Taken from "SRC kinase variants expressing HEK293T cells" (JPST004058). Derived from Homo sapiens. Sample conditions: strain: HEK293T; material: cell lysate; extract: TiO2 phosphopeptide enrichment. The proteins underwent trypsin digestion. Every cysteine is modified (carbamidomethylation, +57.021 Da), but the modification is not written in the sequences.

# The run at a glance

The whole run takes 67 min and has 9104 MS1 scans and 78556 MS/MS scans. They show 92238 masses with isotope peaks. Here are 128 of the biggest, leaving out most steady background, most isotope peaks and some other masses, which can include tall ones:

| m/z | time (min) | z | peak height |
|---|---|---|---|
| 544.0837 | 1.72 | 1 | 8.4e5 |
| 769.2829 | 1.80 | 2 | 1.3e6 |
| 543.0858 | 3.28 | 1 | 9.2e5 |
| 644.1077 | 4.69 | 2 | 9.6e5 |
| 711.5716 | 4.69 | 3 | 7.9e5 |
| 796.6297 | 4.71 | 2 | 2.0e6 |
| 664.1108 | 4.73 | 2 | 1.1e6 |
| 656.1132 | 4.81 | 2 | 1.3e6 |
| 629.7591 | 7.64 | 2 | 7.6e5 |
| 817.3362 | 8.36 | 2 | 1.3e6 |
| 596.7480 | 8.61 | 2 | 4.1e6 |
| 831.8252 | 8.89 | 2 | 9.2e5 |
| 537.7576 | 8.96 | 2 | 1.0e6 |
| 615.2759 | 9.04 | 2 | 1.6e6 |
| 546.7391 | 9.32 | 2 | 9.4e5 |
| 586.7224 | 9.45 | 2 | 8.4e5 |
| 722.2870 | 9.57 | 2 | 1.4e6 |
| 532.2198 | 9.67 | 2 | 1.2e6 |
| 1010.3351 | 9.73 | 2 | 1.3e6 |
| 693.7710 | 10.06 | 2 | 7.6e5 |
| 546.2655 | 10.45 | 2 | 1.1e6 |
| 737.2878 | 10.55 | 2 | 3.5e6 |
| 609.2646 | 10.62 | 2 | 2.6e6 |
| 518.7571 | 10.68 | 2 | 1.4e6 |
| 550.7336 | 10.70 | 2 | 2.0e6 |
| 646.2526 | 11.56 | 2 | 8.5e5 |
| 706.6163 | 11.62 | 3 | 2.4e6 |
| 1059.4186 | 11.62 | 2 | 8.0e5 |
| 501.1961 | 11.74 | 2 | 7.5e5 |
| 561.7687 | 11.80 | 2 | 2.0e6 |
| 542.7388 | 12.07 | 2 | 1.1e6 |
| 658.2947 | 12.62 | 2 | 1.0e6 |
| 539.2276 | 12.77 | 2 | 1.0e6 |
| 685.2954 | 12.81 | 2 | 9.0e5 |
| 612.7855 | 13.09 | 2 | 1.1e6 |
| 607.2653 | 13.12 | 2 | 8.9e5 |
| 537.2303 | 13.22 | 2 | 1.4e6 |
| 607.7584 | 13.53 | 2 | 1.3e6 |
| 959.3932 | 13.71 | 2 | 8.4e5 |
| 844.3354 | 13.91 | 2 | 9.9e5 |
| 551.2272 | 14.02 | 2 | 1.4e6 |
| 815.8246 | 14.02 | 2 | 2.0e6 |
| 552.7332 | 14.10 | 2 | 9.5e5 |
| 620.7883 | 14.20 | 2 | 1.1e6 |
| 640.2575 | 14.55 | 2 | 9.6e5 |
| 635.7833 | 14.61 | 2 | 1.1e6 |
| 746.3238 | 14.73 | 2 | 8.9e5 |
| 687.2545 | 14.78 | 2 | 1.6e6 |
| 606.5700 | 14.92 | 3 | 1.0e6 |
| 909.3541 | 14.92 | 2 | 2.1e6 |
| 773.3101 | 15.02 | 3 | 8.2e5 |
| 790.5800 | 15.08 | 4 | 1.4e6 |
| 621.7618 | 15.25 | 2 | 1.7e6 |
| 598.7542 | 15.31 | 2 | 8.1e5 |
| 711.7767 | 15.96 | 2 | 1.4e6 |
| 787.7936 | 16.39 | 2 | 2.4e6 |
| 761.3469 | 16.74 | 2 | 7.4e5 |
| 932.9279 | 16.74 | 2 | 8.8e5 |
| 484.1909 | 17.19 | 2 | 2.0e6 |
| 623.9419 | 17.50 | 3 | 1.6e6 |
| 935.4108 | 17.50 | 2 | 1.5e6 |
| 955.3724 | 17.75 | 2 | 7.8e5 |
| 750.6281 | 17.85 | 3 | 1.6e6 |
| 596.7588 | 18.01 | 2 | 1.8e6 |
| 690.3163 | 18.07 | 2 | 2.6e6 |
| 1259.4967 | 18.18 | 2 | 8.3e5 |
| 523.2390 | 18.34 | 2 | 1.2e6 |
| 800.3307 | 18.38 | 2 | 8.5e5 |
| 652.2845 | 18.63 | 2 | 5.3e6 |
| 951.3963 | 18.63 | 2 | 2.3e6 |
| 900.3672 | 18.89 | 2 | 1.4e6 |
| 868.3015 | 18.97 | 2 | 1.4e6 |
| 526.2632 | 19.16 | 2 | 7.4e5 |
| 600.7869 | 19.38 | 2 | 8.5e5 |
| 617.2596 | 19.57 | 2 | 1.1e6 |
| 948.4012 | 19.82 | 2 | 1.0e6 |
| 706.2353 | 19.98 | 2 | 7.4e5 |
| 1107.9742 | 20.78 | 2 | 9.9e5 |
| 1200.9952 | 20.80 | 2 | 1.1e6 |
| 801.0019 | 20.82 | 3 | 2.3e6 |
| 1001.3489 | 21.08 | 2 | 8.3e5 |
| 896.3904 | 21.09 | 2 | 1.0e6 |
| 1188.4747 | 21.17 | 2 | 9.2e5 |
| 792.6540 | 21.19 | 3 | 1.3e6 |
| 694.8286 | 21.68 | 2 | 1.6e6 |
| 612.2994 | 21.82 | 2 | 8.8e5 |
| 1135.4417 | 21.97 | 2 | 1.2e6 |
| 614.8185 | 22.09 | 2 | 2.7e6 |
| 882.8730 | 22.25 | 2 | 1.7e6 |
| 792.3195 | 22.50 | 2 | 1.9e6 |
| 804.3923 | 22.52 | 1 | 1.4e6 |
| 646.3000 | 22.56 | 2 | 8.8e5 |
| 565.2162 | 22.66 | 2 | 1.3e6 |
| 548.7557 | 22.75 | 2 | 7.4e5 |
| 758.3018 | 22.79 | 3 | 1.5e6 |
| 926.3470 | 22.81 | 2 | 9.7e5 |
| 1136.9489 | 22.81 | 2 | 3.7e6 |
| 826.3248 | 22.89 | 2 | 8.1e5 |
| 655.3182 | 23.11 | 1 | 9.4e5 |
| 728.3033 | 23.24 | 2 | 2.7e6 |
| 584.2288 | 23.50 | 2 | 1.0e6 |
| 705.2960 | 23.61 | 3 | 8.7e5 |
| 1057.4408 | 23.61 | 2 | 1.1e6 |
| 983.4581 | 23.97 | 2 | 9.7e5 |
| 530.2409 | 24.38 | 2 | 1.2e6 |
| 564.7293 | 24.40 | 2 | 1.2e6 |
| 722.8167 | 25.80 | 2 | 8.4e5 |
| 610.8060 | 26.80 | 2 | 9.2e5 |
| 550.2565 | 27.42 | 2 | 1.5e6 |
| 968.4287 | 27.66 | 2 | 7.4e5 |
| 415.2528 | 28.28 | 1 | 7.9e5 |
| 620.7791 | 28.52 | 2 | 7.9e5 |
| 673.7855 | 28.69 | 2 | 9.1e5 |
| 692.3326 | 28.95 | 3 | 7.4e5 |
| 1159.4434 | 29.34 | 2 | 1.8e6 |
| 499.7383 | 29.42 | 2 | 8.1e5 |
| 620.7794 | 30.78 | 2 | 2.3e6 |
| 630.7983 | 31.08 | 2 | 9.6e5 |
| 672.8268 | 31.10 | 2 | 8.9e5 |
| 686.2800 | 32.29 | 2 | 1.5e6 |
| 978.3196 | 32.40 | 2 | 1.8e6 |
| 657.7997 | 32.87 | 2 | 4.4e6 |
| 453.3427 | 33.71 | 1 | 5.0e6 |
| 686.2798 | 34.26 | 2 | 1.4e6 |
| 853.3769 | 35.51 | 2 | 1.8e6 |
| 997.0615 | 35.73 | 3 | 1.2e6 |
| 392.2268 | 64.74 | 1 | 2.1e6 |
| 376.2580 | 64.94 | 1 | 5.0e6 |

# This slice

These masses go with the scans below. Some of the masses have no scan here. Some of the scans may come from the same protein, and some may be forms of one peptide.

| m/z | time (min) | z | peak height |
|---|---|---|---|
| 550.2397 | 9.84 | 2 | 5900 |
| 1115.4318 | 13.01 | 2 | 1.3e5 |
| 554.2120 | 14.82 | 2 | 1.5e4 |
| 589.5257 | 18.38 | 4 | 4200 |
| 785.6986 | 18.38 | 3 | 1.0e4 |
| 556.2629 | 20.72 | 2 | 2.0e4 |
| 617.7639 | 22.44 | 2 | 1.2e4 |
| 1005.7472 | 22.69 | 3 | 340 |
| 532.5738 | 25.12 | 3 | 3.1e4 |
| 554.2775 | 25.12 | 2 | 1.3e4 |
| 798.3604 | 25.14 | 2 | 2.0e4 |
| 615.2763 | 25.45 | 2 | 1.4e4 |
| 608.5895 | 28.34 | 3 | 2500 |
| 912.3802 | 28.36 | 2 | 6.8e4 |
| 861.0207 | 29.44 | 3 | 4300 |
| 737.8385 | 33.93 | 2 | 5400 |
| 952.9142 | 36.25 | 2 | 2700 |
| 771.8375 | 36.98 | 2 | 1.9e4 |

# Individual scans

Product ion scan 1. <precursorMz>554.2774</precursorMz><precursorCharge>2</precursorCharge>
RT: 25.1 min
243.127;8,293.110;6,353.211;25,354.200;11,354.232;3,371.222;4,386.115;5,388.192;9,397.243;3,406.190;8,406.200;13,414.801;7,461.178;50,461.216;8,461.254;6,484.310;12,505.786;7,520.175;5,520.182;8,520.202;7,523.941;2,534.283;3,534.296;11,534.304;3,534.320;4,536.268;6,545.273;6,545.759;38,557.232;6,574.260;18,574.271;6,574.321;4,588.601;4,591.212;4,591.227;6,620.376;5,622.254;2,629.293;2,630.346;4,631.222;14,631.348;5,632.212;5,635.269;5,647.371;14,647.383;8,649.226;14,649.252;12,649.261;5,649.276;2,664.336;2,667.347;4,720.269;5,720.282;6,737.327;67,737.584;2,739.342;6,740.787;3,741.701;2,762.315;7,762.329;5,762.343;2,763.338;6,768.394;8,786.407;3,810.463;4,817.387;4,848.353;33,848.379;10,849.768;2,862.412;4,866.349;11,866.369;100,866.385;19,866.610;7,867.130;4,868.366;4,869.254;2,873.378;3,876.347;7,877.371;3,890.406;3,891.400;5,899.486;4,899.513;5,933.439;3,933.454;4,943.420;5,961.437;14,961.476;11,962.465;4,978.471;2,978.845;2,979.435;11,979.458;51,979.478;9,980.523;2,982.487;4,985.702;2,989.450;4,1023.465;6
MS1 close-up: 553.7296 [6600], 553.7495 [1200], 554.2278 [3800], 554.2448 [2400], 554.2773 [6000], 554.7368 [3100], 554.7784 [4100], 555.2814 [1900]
Assignments: 461.18: y3+, 574.26: y4+, 737.33: y5+, 866.37: y6+, 979.46: y7+, 371.22: b3+, 534.30: b4+, 647.37: b5+, 890.41: b6+, 961.44: b7+, 557.23: y4-NH3+, 848.35: y6-H2O+, 353.21: b3-H2O+, 354.20: b3-NH3+, 630.35: b5-NH3+, 873.38: b6-NH3+, 943.42: b7-H2O+, 862.41: a6+, 545.27: p-H2O++, 545.76: p-NH3++, 293.11: internal-EY, 520.18: internal-YIY(ph), 649.23: internal-EYIY(ph)
Top hit: KLEYIY(ph)AK 0.99

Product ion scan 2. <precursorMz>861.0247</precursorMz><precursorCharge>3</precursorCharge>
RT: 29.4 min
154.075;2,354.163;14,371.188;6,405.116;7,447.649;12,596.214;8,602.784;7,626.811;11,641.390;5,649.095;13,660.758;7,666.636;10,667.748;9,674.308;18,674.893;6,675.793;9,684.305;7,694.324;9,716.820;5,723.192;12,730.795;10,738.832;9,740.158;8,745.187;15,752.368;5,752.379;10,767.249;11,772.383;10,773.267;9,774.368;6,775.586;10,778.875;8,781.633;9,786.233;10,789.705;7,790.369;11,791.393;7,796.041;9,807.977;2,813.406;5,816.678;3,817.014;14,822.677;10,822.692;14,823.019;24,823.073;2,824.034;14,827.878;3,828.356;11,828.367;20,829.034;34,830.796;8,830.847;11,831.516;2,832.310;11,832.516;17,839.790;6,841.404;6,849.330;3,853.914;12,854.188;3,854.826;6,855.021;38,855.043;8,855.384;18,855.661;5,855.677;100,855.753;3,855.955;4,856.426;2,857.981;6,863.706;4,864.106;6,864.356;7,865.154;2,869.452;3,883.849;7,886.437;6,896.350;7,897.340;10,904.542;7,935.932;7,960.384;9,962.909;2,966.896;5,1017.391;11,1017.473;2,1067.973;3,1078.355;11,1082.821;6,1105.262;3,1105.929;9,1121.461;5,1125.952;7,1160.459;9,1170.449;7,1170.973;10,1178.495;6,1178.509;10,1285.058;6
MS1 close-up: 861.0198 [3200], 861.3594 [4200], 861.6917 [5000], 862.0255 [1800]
Assignments: nothing assigned
Top hit: no confident match

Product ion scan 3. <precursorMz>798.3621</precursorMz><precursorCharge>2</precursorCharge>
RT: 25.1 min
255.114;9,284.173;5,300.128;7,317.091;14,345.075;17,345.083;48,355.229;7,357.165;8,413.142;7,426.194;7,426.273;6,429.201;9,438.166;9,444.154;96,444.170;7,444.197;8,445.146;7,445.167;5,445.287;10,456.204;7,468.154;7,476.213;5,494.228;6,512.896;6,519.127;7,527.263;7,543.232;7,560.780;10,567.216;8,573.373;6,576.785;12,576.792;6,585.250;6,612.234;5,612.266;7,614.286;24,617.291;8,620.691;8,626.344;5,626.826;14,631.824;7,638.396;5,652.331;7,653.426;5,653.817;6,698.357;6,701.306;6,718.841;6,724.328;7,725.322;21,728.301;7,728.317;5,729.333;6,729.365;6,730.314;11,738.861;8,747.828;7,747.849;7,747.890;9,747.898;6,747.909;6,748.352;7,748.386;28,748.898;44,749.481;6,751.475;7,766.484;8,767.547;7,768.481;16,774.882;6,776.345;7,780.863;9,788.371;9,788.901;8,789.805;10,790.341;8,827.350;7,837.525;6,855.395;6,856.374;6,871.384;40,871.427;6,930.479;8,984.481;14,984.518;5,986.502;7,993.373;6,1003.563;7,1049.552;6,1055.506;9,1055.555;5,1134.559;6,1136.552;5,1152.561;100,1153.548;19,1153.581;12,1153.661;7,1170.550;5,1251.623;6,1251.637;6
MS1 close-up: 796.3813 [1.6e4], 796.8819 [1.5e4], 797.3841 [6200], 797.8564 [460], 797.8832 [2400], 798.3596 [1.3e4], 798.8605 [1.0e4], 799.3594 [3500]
Assignments: 284.17: y2+, 527.26: y5+, 614.29: y6+, 871.38: y8+, 984.48: y9+, 1055.51: y10+, 1152.56: y11+, 576.79: y11++, 1251.64: y12+, 747.83: y13++, 345.08: b2+, 444.15: b3+, 612.23: b5+, 725.32: b6+, 724.33: y7-H2O+, 1134.56: y11-H2O+, 317.09: a2+
Top hit: TY(ph)VPALEQSADGHK 0.99

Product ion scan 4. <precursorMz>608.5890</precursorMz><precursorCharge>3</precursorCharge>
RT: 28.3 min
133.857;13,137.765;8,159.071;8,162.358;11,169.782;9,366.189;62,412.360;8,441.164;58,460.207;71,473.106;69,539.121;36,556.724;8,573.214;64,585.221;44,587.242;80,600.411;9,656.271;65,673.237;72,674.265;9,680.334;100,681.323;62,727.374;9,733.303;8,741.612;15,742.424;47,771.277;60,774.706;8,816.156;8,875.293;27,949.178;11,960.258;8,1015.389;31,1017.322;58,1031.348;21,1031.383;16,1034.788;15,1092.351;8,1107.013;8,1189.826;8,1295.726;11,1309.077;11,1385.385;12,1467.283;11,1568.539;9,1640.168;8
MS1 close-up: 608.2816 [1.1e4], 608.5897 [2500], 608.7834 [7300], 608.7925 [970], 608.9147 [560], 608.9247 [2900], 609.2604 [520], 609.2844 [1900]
Assignments: 680.33: y6+, 587.24: b5+, 674.27: b6+, 1031.35: b8+, 656.27: b6-H2O+
Top hit: GREDESY(ph)NISEVMSK 0.85

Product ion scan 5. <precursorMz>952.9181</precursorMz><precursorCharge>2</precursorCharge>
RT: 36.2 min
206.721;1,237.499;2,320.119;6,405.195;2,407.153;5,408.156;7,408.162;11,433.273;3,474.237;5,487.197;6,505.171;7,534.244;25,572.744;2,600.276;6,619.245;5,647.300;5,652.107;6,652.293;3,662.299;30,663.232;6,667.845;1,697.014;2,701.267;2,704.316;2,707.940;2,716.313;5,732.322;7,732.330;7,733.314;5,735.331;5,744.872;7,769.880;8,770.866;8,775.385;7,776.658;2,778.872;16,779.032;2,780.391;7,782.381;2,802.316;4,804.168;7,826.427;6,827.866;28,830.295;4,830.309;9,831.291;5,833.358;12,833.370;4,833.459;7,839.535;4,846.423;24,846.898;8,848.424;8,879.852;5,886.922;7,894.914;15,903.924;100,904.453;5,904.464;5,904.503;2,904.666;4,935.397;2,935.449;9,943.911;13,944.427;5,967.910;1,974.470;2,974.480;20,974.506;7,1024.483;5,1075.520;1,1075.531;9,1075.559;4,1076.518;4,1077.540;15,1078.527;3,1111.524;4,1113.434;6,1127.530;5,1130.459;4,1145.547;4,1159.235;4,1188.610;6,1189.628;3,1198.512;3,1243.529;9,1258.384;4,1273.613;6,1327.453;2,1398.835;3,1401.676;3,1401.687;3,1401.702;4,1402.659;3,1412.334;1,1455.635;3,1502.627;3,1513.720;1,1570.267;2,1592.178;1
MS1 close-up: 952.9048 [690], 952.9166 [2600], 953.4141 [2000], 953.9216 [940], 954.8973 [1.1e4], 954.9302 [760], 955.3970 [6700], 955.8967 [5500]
Assignments: 405.20: y3+, 534.24: y4+, 662.30: y5+, 775.39: y6+, 846.42: y7+, 974.48: y8+, 1075.53: y9+, 1188.61: y10+, 827.87: y14++, 830.30: b7+, 1130.46: b10+, 1243.53: b11+, 778.87: y14-H3PO4++, 320.12: b3-H2O+, 407.15: b4-H3PO4+, 619.25: b6-H3PO4+, 732.32: b7-H3PO4+, 833.37: b8-H3PO4+, 1145.55: b11-H3PO4+, 1273.61: b12-H3PO4+, 1402.66: b13-H3PO4+, 903.92: p-H3PO4++, 943.91: p-H2O++
Top hit: SYSS(ph)PDITQAIQEEEK 0.90; alternatively SYS(ph)SPDITQAIQEEEK 0.10
These differ only in where the modification sits.

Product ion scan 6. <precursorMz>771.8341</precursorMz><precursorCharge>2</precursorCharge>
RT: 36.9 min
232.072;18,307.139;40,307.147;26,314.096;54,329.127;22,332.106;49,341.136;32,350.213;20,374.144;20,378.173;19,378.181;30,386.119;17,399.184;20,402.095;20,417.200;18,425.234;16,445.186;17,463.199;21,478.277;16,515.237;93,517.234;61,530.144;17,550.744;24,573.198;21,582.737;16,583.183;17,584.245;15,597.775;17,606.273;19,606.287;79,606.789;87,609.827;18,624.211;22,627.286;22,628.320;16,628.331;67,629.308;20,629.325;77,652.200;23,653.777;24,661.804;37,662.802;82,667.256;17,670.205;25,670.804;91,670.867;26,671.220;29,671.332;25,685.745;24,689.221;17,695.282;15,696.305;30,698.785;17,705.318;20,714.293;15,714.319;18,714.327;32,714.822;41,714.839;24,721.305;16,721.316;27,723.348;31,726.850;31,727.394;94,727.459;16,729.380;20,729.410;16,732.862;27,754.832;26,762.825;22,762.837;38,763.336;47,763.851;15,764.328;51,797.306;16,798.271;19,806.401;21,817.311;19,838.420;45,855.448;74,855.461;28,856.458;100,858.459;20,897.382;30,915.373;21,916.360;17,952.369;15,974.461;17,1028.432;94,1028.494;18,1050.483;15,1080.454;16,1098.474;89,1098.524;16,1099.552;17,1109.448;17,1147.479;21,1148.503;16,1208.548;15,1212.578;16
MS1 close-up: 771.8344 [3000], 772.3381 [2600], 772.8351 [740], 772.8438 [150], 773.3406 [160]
Assignments: 307.15: y2+, 378.18: y3+, 515.24: y4+, 628.32: y5+, 727.39: y6+, 855.45: y7+, 1098.47: y8+, 606.29: y9++, 670.80: y10++, 714.33: y11++, 332.11: b3+, 445.19: b4+, 1028.43: b8+, 698.79: b11++, 838.42: y7-NH3+, 597.78: y9-NH3++, 661.80: y10-H2O++, 705.32: y11-H2O++, 314.10: b3-H2O+, 670.21: b5-H2O+, 798.27: b6-H2O+, 1147.48: b9-H2O+, 417.20: a4+, 762.84: p-H2O++, 763.34: p-NH3++, 478.28: internal-QVLH, 573.20: internal-SELY(ph), 584.25: internal-LY(ph)QV, 606.79: y9++ M+1, 714.82: y11++ M+1
Top hit: DSELY(ph)QVLHACK 0.99

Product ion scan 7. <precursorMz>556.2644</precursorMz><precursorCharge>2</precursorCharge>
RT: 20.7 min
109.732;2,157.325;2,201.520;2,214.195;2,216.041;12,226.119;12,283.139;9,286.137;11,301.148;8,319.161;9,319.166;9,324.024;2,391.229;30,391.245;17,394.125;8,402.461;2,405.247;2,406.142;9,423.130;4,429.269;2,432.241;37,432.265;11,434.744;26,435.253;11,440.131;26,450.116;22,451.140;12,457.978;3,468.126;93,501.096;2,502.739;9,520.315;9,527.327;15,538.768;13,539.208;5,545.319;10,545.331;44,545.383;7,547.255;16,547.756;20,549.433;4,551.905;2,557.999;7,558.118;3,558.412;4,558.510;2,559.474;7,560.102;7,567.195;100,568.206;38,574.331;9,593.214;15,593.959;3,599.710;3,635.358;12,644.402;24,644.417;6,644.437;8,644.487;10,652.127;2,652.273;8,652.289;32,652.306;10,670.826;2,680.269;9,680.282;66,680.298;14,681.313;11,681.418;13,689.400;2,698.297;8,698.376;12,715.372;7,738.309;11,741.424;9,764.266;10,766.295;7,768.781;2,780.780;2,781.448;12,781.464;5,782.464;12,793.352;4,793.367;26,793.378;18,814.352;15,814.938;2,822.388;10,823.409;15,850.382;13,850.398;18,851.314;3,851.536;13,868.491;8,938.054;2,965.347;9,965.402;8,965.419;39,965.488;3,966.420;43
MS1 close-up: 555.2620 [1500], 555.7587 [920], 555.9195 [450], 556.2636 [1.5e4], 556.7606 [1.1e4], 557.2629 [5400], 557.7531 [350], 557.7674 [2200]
Assignments: 319.16: y3+, 432.24: y4+, 545.33: y5+, 644.40: y6+, 781.46: y7+, 391.23: y7++, 868.49: y8+, 434.74: y8++, 468.13: b3+, 567.20: b4+, 680.28: b5+, 793.37: b6+, 850.38: b7+, 965.42: b8+, 301.15: y3-H2O+, 527.33: y5-H2O+, 450.12: b3-H2O+, 216.04: a1+, 440.13: a3+, 652.29: a5+, 822.39: a7+, 547.26: p-H2O++, 547.76: p-NH3++, 286.14: internal-LGD, 966.42: b8+ M+1
Top hit: Y(ph)SHVILGDK 0.99

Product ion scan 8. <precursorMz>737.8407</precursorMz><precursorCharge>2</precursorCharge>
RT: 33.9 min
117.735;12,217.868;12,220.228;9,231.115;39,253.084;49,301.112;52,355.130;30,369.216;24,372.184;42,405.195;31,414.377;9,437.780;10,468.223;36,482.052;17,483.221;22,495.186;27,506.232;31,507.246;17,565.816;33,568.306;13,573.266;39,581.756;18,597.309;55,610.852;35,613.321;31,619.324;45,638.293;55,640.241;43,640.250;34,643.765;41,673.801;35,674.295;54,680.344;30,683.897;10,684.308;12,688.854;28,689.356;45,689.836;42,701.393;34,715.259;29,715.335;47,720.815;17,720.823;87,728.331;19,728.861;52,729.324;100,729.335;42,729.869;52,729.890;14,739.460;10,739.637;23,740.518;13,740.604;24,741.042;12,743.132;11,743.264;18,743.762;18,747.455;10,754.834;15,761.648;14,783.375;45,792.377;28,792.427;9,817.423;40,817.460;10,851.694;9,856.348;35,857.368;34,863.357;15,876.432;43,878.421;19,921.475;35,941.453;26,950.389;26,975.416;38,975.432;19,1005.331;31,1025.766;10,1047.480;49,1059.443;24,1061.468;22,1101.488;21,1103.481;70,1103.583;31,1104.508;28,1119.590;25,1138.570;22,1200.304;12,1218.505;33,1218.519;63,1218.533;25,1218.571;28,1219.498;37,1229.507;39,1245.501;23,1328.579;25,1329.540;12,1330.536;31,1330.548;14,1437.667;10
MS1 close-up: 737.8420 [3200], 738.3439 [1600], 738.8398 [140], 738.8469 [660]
Assignments: 506.23: y4+, 619.32: y5+, 975.43: y7+, 1103.48: y9+, 1218.52: y10+, 673.80: y11++, 372.18: b3+, 613.32: b6+, 856.35: b7+, 1328.58: y11-H2O+, 1329.54: y11-NH3+, 483.22: b5-NH3+, 688.85: p-H3PO4++, 729.32: p-NH3++, 689.36: p-H3PO4++ M+1, 1330.55: y11-NH3+ M+1
Top hit: KQDGALY(ph)LMAER 0.99

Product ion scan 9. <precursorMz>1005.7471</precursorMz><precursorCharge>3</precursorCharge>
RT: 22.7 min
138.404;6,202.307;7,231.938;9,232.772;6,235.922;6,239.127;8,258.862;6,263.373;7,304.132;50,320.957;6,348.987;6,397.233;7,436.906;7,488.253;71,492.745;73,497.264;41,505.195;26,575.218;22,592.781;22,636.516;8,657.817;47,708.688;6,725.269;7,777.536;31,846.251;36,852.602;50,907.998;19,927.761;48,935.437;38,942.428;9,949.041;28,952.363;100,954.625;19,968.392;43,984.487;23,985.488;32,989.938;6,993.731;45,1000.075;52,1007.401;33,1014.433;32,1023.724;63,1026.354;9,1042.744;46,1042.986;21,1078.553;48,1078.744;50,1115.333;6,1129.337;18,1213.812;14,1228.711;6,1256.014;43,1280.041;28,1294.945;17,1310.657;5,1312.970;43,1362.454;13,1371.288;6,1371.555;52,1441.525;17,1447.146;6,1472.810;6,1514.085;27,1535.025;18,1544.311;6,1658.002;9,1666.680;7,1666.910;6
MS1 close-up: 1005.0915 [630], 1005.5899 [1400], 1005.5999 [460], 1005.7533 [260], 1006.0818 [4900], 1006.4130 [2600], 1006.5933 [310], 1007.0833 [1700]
Assignments: 488.25: y5+, 984.49: y10+, 492.75: y10++, 592.78: y12++, 1042.99: y20++, 1256.01: y24++, 505.20: b4+, 1362.45: b12+, 1129.34: b10-H2O+, 1441.53: b13-H2O+, 1000.08: p-NH3+++
Top hit: (ac)-MTTESGS(ph)DSESKPDQEAEPQEAAGAQGR 0.30; alternatively (ac)-MTTES(ph)GSDSESKPDQEAEPQEAAGAQGR 0.20
These differ only in where the modification sits.

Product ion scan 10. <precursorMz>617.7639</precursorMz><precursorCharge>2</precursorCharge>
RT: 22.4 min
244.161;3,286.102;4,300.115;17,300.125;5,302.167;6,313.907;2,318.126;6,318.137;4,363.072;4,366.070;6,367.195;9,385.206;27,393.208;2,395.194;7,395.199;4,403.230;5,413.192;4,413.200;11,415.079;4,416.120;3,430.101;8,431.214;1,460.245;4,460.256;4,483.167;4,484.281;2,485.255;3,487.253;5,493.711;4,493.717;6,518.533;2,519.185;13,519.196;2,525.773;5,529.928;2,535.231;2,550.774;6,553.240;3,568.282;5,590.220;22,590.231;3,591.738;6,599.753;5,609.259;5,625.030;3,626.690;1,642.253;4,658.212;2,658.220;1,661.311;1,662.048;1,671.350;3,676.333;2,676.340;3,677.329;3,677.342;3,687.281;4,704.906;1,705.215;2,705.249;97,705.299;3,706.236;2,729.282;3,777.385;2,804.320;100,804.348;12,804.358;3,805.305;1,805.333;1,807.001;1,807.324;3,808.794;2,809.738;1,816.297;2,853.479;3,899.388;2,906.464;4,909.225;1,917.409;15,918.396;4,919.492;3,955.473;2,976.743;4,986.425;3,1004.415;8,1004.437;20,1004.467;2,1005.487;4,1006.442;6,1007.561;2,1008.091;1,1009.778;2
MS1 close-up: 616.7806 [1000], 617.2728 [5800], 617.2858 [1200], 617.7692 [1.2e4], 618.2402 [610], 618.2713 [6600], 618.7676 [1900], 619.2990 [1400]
Assignments: 519.19: y3+, 590.22: y4+, 705.25: y5+, 804.32: y6+, 917.41: y7+, 1004.44: y8+, 553.24: y9++, 318.13: b3+, 431.21: b4+, 899.39: y7-H2O+, 986.43: y8-H2O+, 493.72: y8-H2O++, 300.12: b3-H2O+, 413.20: b4-H2O+, 609.26: p-NH3++, 430.10: internal-DAY(ph)
Top hit: ETSLVDAY(ph)EK 0.99

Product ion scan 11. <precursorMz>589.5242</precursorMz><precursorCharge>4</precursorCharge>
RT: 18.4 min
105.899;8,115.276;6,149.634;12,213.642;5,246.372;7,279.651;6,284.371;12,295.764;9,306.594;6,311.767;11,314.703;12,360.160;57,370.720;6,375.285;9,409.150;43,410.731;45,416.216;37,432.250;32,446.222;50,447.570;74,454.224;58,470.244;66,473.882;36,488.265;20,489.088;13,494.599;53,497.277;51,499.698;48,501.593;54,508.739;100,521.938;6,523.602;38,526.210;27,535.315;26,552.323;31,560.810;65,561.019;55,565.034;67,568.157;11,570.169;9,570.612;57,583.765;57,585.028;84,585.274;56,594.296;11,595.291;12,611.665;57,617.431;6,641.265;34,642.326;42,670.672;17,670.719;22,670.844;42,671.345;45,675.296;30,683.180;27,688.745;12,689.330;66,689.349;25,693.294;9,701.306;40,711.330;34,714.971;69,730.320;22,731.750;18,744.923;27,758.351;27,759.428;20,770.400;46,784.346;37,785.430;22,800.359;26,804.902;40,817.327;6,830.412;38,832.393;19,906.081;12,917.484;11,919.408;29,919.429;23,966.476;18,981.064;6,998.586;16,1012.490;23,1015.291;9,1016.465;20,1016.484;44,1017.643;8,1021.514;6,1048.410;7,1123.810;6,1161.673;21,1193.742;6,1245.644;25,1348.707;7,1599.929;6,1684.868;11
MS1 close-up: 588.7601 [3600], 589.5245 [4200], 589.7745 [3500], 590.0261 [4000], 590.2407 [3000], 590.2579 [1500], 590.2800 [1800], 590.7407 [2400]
Assignments: 432.25: y4+, 689.33: y6+, 919.43: y8+, 1016.47: y9+, 508.74: y9++, 670.84: y12++, 447.57: y12+++, 409.15: b6++, 800.36: y7-H2O+, 552.32: b5-H3PO4+, 360.16: b6-H3PO4++, 499.70: b8-NH3++, 1012.49: b18-H3PO4++, 565.03: p-H3PO4++++, 585.03: p-H2O++++, 585.27: p-NH3++++, 671.35: y12++ M+1
Top hit: TRS(ph)PKS(ph)PTPVKPTEPCTPSK 0.50; alternatively T(ph)RSPKS(ph)PTPVKPTEPCTPSK 0.25
These differ only in where the modification sits.

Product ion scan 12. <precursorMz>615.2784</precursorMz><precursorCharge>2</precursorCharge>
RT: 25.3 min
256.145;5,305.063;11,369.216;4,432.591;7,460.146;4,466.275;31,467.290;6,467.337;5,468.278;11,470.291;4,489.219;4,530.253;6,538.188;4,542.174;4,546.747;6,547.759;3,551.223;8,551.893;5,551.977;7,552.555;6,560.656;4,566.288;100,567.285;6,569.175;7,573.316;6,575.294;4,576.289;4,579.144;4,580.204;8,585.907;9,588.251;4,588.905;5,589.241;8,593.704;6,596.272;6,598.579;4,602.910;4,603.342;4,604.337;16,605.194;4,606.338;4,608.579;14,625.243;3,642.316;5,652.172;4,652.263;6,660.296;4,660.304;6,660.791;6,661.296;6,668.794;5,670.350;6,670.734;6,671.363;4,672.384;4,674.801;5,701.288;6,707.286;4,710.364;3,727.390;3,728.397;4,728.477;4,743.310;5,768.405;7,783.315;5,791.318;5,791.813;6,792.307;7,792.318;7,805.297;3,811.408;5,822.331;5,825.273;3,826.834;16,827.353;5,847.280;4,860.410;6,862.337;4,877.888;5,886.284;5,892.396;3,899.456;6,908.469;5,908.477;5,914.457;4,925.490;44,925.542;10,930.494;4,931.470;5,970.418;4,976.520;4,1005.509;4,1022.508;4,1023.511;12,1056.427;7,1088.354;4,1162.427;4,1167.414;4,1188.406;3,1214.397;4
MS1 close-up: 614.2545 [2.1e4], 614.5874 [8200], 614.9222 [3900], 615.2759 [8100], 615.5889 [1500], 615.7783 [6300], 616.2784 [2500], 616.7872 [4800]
Assignments: 573.32: y5+, 727.39: y7+, 925.49: y9+, 546.75: y10++, 305.06: b2+, 710.36: y7-NH3+, 811.41: y8-NH3+, 908.47: y9-NH3+, 542.17: b5-H2O+, 860.41: b9-H3PO4+, 566.29: p-H3PO4++
Top hit: HS(ph)PTGPPGFPR 0.99

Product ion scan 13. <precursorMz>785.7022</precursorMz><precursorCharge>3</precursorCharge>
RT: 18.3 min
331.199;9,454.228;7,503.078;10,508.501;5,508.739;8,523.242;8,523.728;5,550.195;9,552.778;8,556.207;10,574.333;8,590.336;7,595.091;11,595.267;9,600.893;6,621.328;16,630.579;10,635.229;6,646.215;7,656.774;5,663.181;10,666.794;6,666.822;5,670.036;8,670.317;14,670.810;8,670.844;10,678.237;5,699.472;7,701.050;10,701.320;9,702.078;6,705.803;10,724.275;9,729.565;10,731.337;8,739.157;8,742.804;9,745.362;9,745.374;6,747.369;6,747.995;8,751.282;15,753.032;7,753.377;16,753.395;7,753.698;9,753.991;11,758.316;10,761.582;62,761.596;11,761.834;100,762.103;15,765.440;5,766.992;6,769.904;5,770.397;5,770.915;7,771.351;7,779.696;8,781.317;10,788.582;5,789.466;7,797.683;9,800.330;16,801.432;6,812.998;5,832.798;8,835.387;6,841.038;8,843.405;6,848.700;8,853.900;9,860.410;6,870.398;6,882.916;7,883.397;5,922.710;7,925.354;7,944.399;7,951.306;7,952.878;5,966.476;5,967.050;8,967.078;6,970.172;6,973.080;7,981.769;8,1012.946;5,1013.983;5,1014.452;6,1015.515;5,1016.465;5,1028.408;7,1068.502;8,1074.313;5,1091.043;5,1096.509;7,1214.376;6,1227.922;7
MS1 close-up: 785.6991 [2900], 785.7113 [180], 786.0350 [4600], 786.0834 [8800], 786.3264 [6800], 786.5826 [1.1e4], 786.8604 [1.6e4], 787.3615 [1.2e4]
Assignments: 331.20: y3+, 1016.47: y9+, 508.74: y9++, 670.84: y12++, 769.90: y14++, 670.32: b11++, 1012.95: b17++, 621.33: b11-H3PO4++, 753.03: p-H3PO4+++, 779.70: p-H2O+++
Top hit: TRS(ph)PKS(ph)PTPVKPTEPCTPSK 0.25; alternatively T(ph)RSPKS(ph)PTPVKPTEPCTPSK 0.10; alternatively TRSPKS(ph)PT(ph)PVKPTEPCTPSK 0.10; alternatively T(ph)RS(ph)PKSPTPVKPTEPCTPSK 0.05
These differ only in where the modification sits.

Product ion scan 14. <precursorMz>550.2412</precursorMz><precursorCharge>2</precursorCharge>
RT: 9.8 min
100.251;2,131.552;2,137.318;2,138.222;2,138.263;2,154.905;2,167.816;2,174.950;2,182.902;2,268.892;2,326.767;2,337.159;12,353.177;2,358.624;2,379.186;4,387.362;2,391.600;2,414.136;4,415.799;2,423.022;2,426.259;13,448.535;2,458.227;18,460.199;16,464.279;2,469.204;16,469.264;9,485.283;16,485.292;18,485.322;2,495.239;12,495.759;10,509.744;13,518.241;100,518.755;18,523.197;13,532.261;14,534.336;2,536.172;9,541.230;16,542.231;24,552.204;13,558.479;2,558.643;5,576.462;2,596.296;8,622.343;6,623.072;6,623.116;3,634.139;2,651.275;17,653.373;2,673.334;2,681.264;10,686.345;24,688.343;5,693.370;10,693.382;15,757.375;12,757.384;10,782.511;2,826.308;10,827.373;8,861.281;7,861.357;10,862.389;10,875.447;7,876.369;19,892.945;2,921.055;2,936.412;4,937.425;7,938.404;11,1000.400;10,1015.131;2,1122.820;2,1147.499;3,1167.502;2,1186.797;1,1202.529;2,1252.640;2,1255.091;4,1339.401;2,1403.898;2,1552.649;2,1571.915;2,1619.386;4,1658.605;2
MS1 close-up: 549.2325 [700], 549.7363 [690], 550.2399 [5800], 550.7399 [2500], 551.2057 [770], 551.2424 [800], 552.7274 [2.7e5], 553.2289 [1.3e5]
Assignments: 686.35: y5+, 757.38: y6+, 379.19: y6++, 1000.40: y7+, 414.14: b3+, 826.31: b6+, 485.28: y4-CH4SO+, 532.26: y4-NH3+, 622.34: y5-CH4SO+, 861.36: b7-CH4SO+, 518.24: p-CH4SO++, 541.23: p-H2O++
Top hit: VY(ph)AHQM(ox)VR 0.90

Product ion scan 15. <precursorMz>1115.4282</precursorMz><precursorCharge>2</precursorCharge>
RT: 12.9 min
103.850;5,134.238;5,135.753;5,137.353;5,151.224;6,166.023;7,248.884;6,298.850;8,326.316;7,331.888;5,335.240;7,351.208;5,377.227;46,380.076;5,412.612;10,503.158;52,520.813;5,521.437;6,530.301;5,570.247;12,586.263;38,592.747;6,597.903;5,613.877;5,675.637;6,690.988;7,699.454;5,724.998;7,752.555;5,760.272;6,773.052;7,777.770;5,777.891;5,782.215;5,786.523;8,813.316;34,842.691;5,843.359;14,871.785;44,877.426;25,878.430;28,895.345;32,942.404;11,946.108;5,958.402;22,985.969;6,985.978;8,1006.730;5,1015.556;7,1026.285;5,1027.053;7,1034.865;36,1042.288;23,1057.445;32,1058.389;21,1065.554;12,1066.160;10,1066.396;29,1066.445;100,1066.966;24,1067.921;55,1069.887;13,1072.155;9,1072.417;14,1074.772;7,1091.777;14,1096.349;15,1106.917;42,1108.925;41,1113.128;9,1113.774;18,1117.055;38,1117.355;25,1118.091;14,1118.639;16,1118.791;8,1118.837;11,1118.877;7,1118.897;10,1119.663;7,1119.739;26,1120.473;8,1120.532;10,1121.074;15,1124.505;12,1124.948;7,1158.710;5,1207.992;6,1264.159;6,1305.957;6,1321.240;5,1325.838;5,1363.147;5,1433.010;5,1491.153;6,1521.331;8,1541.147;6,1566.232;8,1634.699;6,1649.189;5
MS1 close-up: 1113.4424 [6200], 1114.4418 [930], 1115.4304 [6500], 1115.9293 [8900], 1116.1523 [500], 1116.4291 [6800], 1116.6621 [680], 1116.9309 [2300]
Assignments: 877.43: y7+, 895.35: y14++, 570.25: b5+, 813.32: b7+, 1066.45: p-H3PO4++, 1106.92: p-NH3++, 878.43: y7+ M+1
Top hit: VPDEEENEES(ph)DNEKETEK 0.35; alternatively VPDEEENEESDNEKET(ph)EK 0.25
These differ only in where the modification sits.

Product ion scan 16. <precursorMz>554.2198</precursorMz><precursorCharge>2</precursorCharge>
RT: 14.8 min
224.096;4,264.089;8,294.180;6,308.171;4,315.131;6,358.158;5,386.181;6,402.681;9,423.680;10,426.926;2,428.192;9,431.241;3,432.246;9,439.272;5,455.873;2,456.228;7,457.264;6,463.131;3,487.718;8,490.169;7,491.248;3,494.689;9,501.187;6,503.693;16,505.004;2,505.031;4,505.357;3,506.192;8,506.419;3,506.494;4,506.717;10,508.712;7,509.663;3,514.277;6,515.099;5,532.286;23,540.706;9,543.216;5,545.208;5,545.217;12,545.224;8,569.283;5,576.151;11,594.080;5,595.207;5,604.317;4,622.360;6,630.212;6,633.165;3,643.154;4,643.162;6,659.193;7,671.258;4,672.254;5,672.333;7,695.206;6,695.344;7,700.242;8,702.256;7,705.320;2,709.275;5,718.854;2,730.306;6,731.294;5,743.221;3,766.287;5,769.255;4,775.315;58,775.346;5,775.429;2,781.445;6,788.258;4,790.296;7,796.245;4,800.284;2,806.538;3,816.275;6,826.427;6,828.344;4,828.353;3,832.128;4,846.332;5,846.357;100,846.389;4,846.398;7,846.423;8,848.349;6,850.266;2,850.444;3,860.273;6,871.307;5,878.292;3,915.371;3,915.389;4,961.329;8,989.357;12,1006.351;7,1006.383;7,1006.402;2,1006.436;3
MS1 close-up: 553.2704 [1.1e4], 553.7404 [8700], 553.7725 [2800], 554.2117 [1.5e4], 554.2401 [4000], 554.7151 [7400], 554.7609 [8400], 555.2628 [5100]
Assignments: 294.18: y2+, 431.24: y3+, 532.29: y4+, 775.32: y5+, 846.36: y6+, 423.68: y6++, 1006.38: y7+, 503.69: y7++, 576.15: b4+, 961.33: b7+, 514.28: y4-H2O+, 828.34: y6-H2O+, 989.36: y7-NH3+, 494.69: y7-H2O++, 659.19: b5-H2O+, 796.25: b6-H2O+, 545.22: p-H2O++, 386.18: internal-THF
Top hit: TCAY(ph)THFK 0.99

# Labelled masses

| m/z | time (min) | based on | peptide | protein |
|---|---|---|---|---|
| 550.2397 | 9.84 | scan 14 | VY(ph)AHQM(ox)VR | MLH1 |
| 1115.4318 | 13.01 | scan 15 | VPDEEENEES(ph)DNEKETEK (only a guess) | TOP2A, if the peptide is right |
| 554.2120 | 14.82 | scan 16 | TCAY(ph)THFK | MCM10 |
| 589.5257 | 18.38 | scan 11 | TRS(ph)PKS(ph)PTPVKPTEPCTPSK (only a guess) | BCORL1, if the peptide is right |
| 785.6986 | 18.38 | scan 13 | TRS(ph)PKS(ph)PTPVKPTEPCTPSK (only a guess) | BCORL1, if the peptide is right |
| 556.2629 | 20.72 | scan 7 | Y(ph)SHVILGDK | MGA |
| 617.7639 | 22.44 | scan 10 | ETSLVDAY(ph)EK | DPYSL5 |
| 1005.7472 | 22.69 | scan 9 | (ac)-MTTESGS(ph)DSESKPDQEAEPQEAAGAQGR (only a guess) | EPB41L3, if the peptide is right |
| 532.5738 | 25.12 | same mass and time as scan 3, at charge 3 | TY(ph)VPALEQSADGHK | RBM10 |
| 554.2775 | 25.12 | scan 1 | KLEYIY(ph)AK | MGA |
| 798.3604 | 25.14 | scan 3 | TY(ph)VPALEQSADGHK | RBM10 |
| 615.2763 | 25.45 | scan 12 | HS(ph)PTGPPGFPR | RBM10 |
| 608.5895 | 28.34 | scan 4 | GREDESY(ph)NISEVMSK | HELLS |
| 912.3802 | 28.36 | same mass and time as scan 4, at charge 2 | GREDESY(ph)NISEVMSK | HELLS |
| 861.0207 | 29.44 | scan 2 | unknown | - |
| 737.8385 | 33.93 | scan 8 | KQDGALY(ph)LMAER | GTF2H1 |
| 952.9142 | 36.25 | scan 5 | SYSS(ph)PDITQAIQEEEK (site uncertain) | USP8 |
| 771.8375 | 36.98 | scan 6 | DSELY(ph)QVLHACK | DPYSL5 |

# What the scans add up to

- Scans 1 and 7: 2 peptides of MAX gene-associated protein (MGA, Q8IWI9). These scans cover residues 929-937 and 2513-2520 of its 3065 residues.
- Scans 3 and 12: 2 peptides of RNA-binding protein 10 (RBM10, P98175). These scans cover residues 88-98 and 614-627 of its 930 residues.
- Scans 6 and 10: 2 peptides of Dihydropyrimidinase-related protein 5 (DPYSL5, Q9BPU6). These scans cover residues 106-115 and 171-182 of its 564 residues.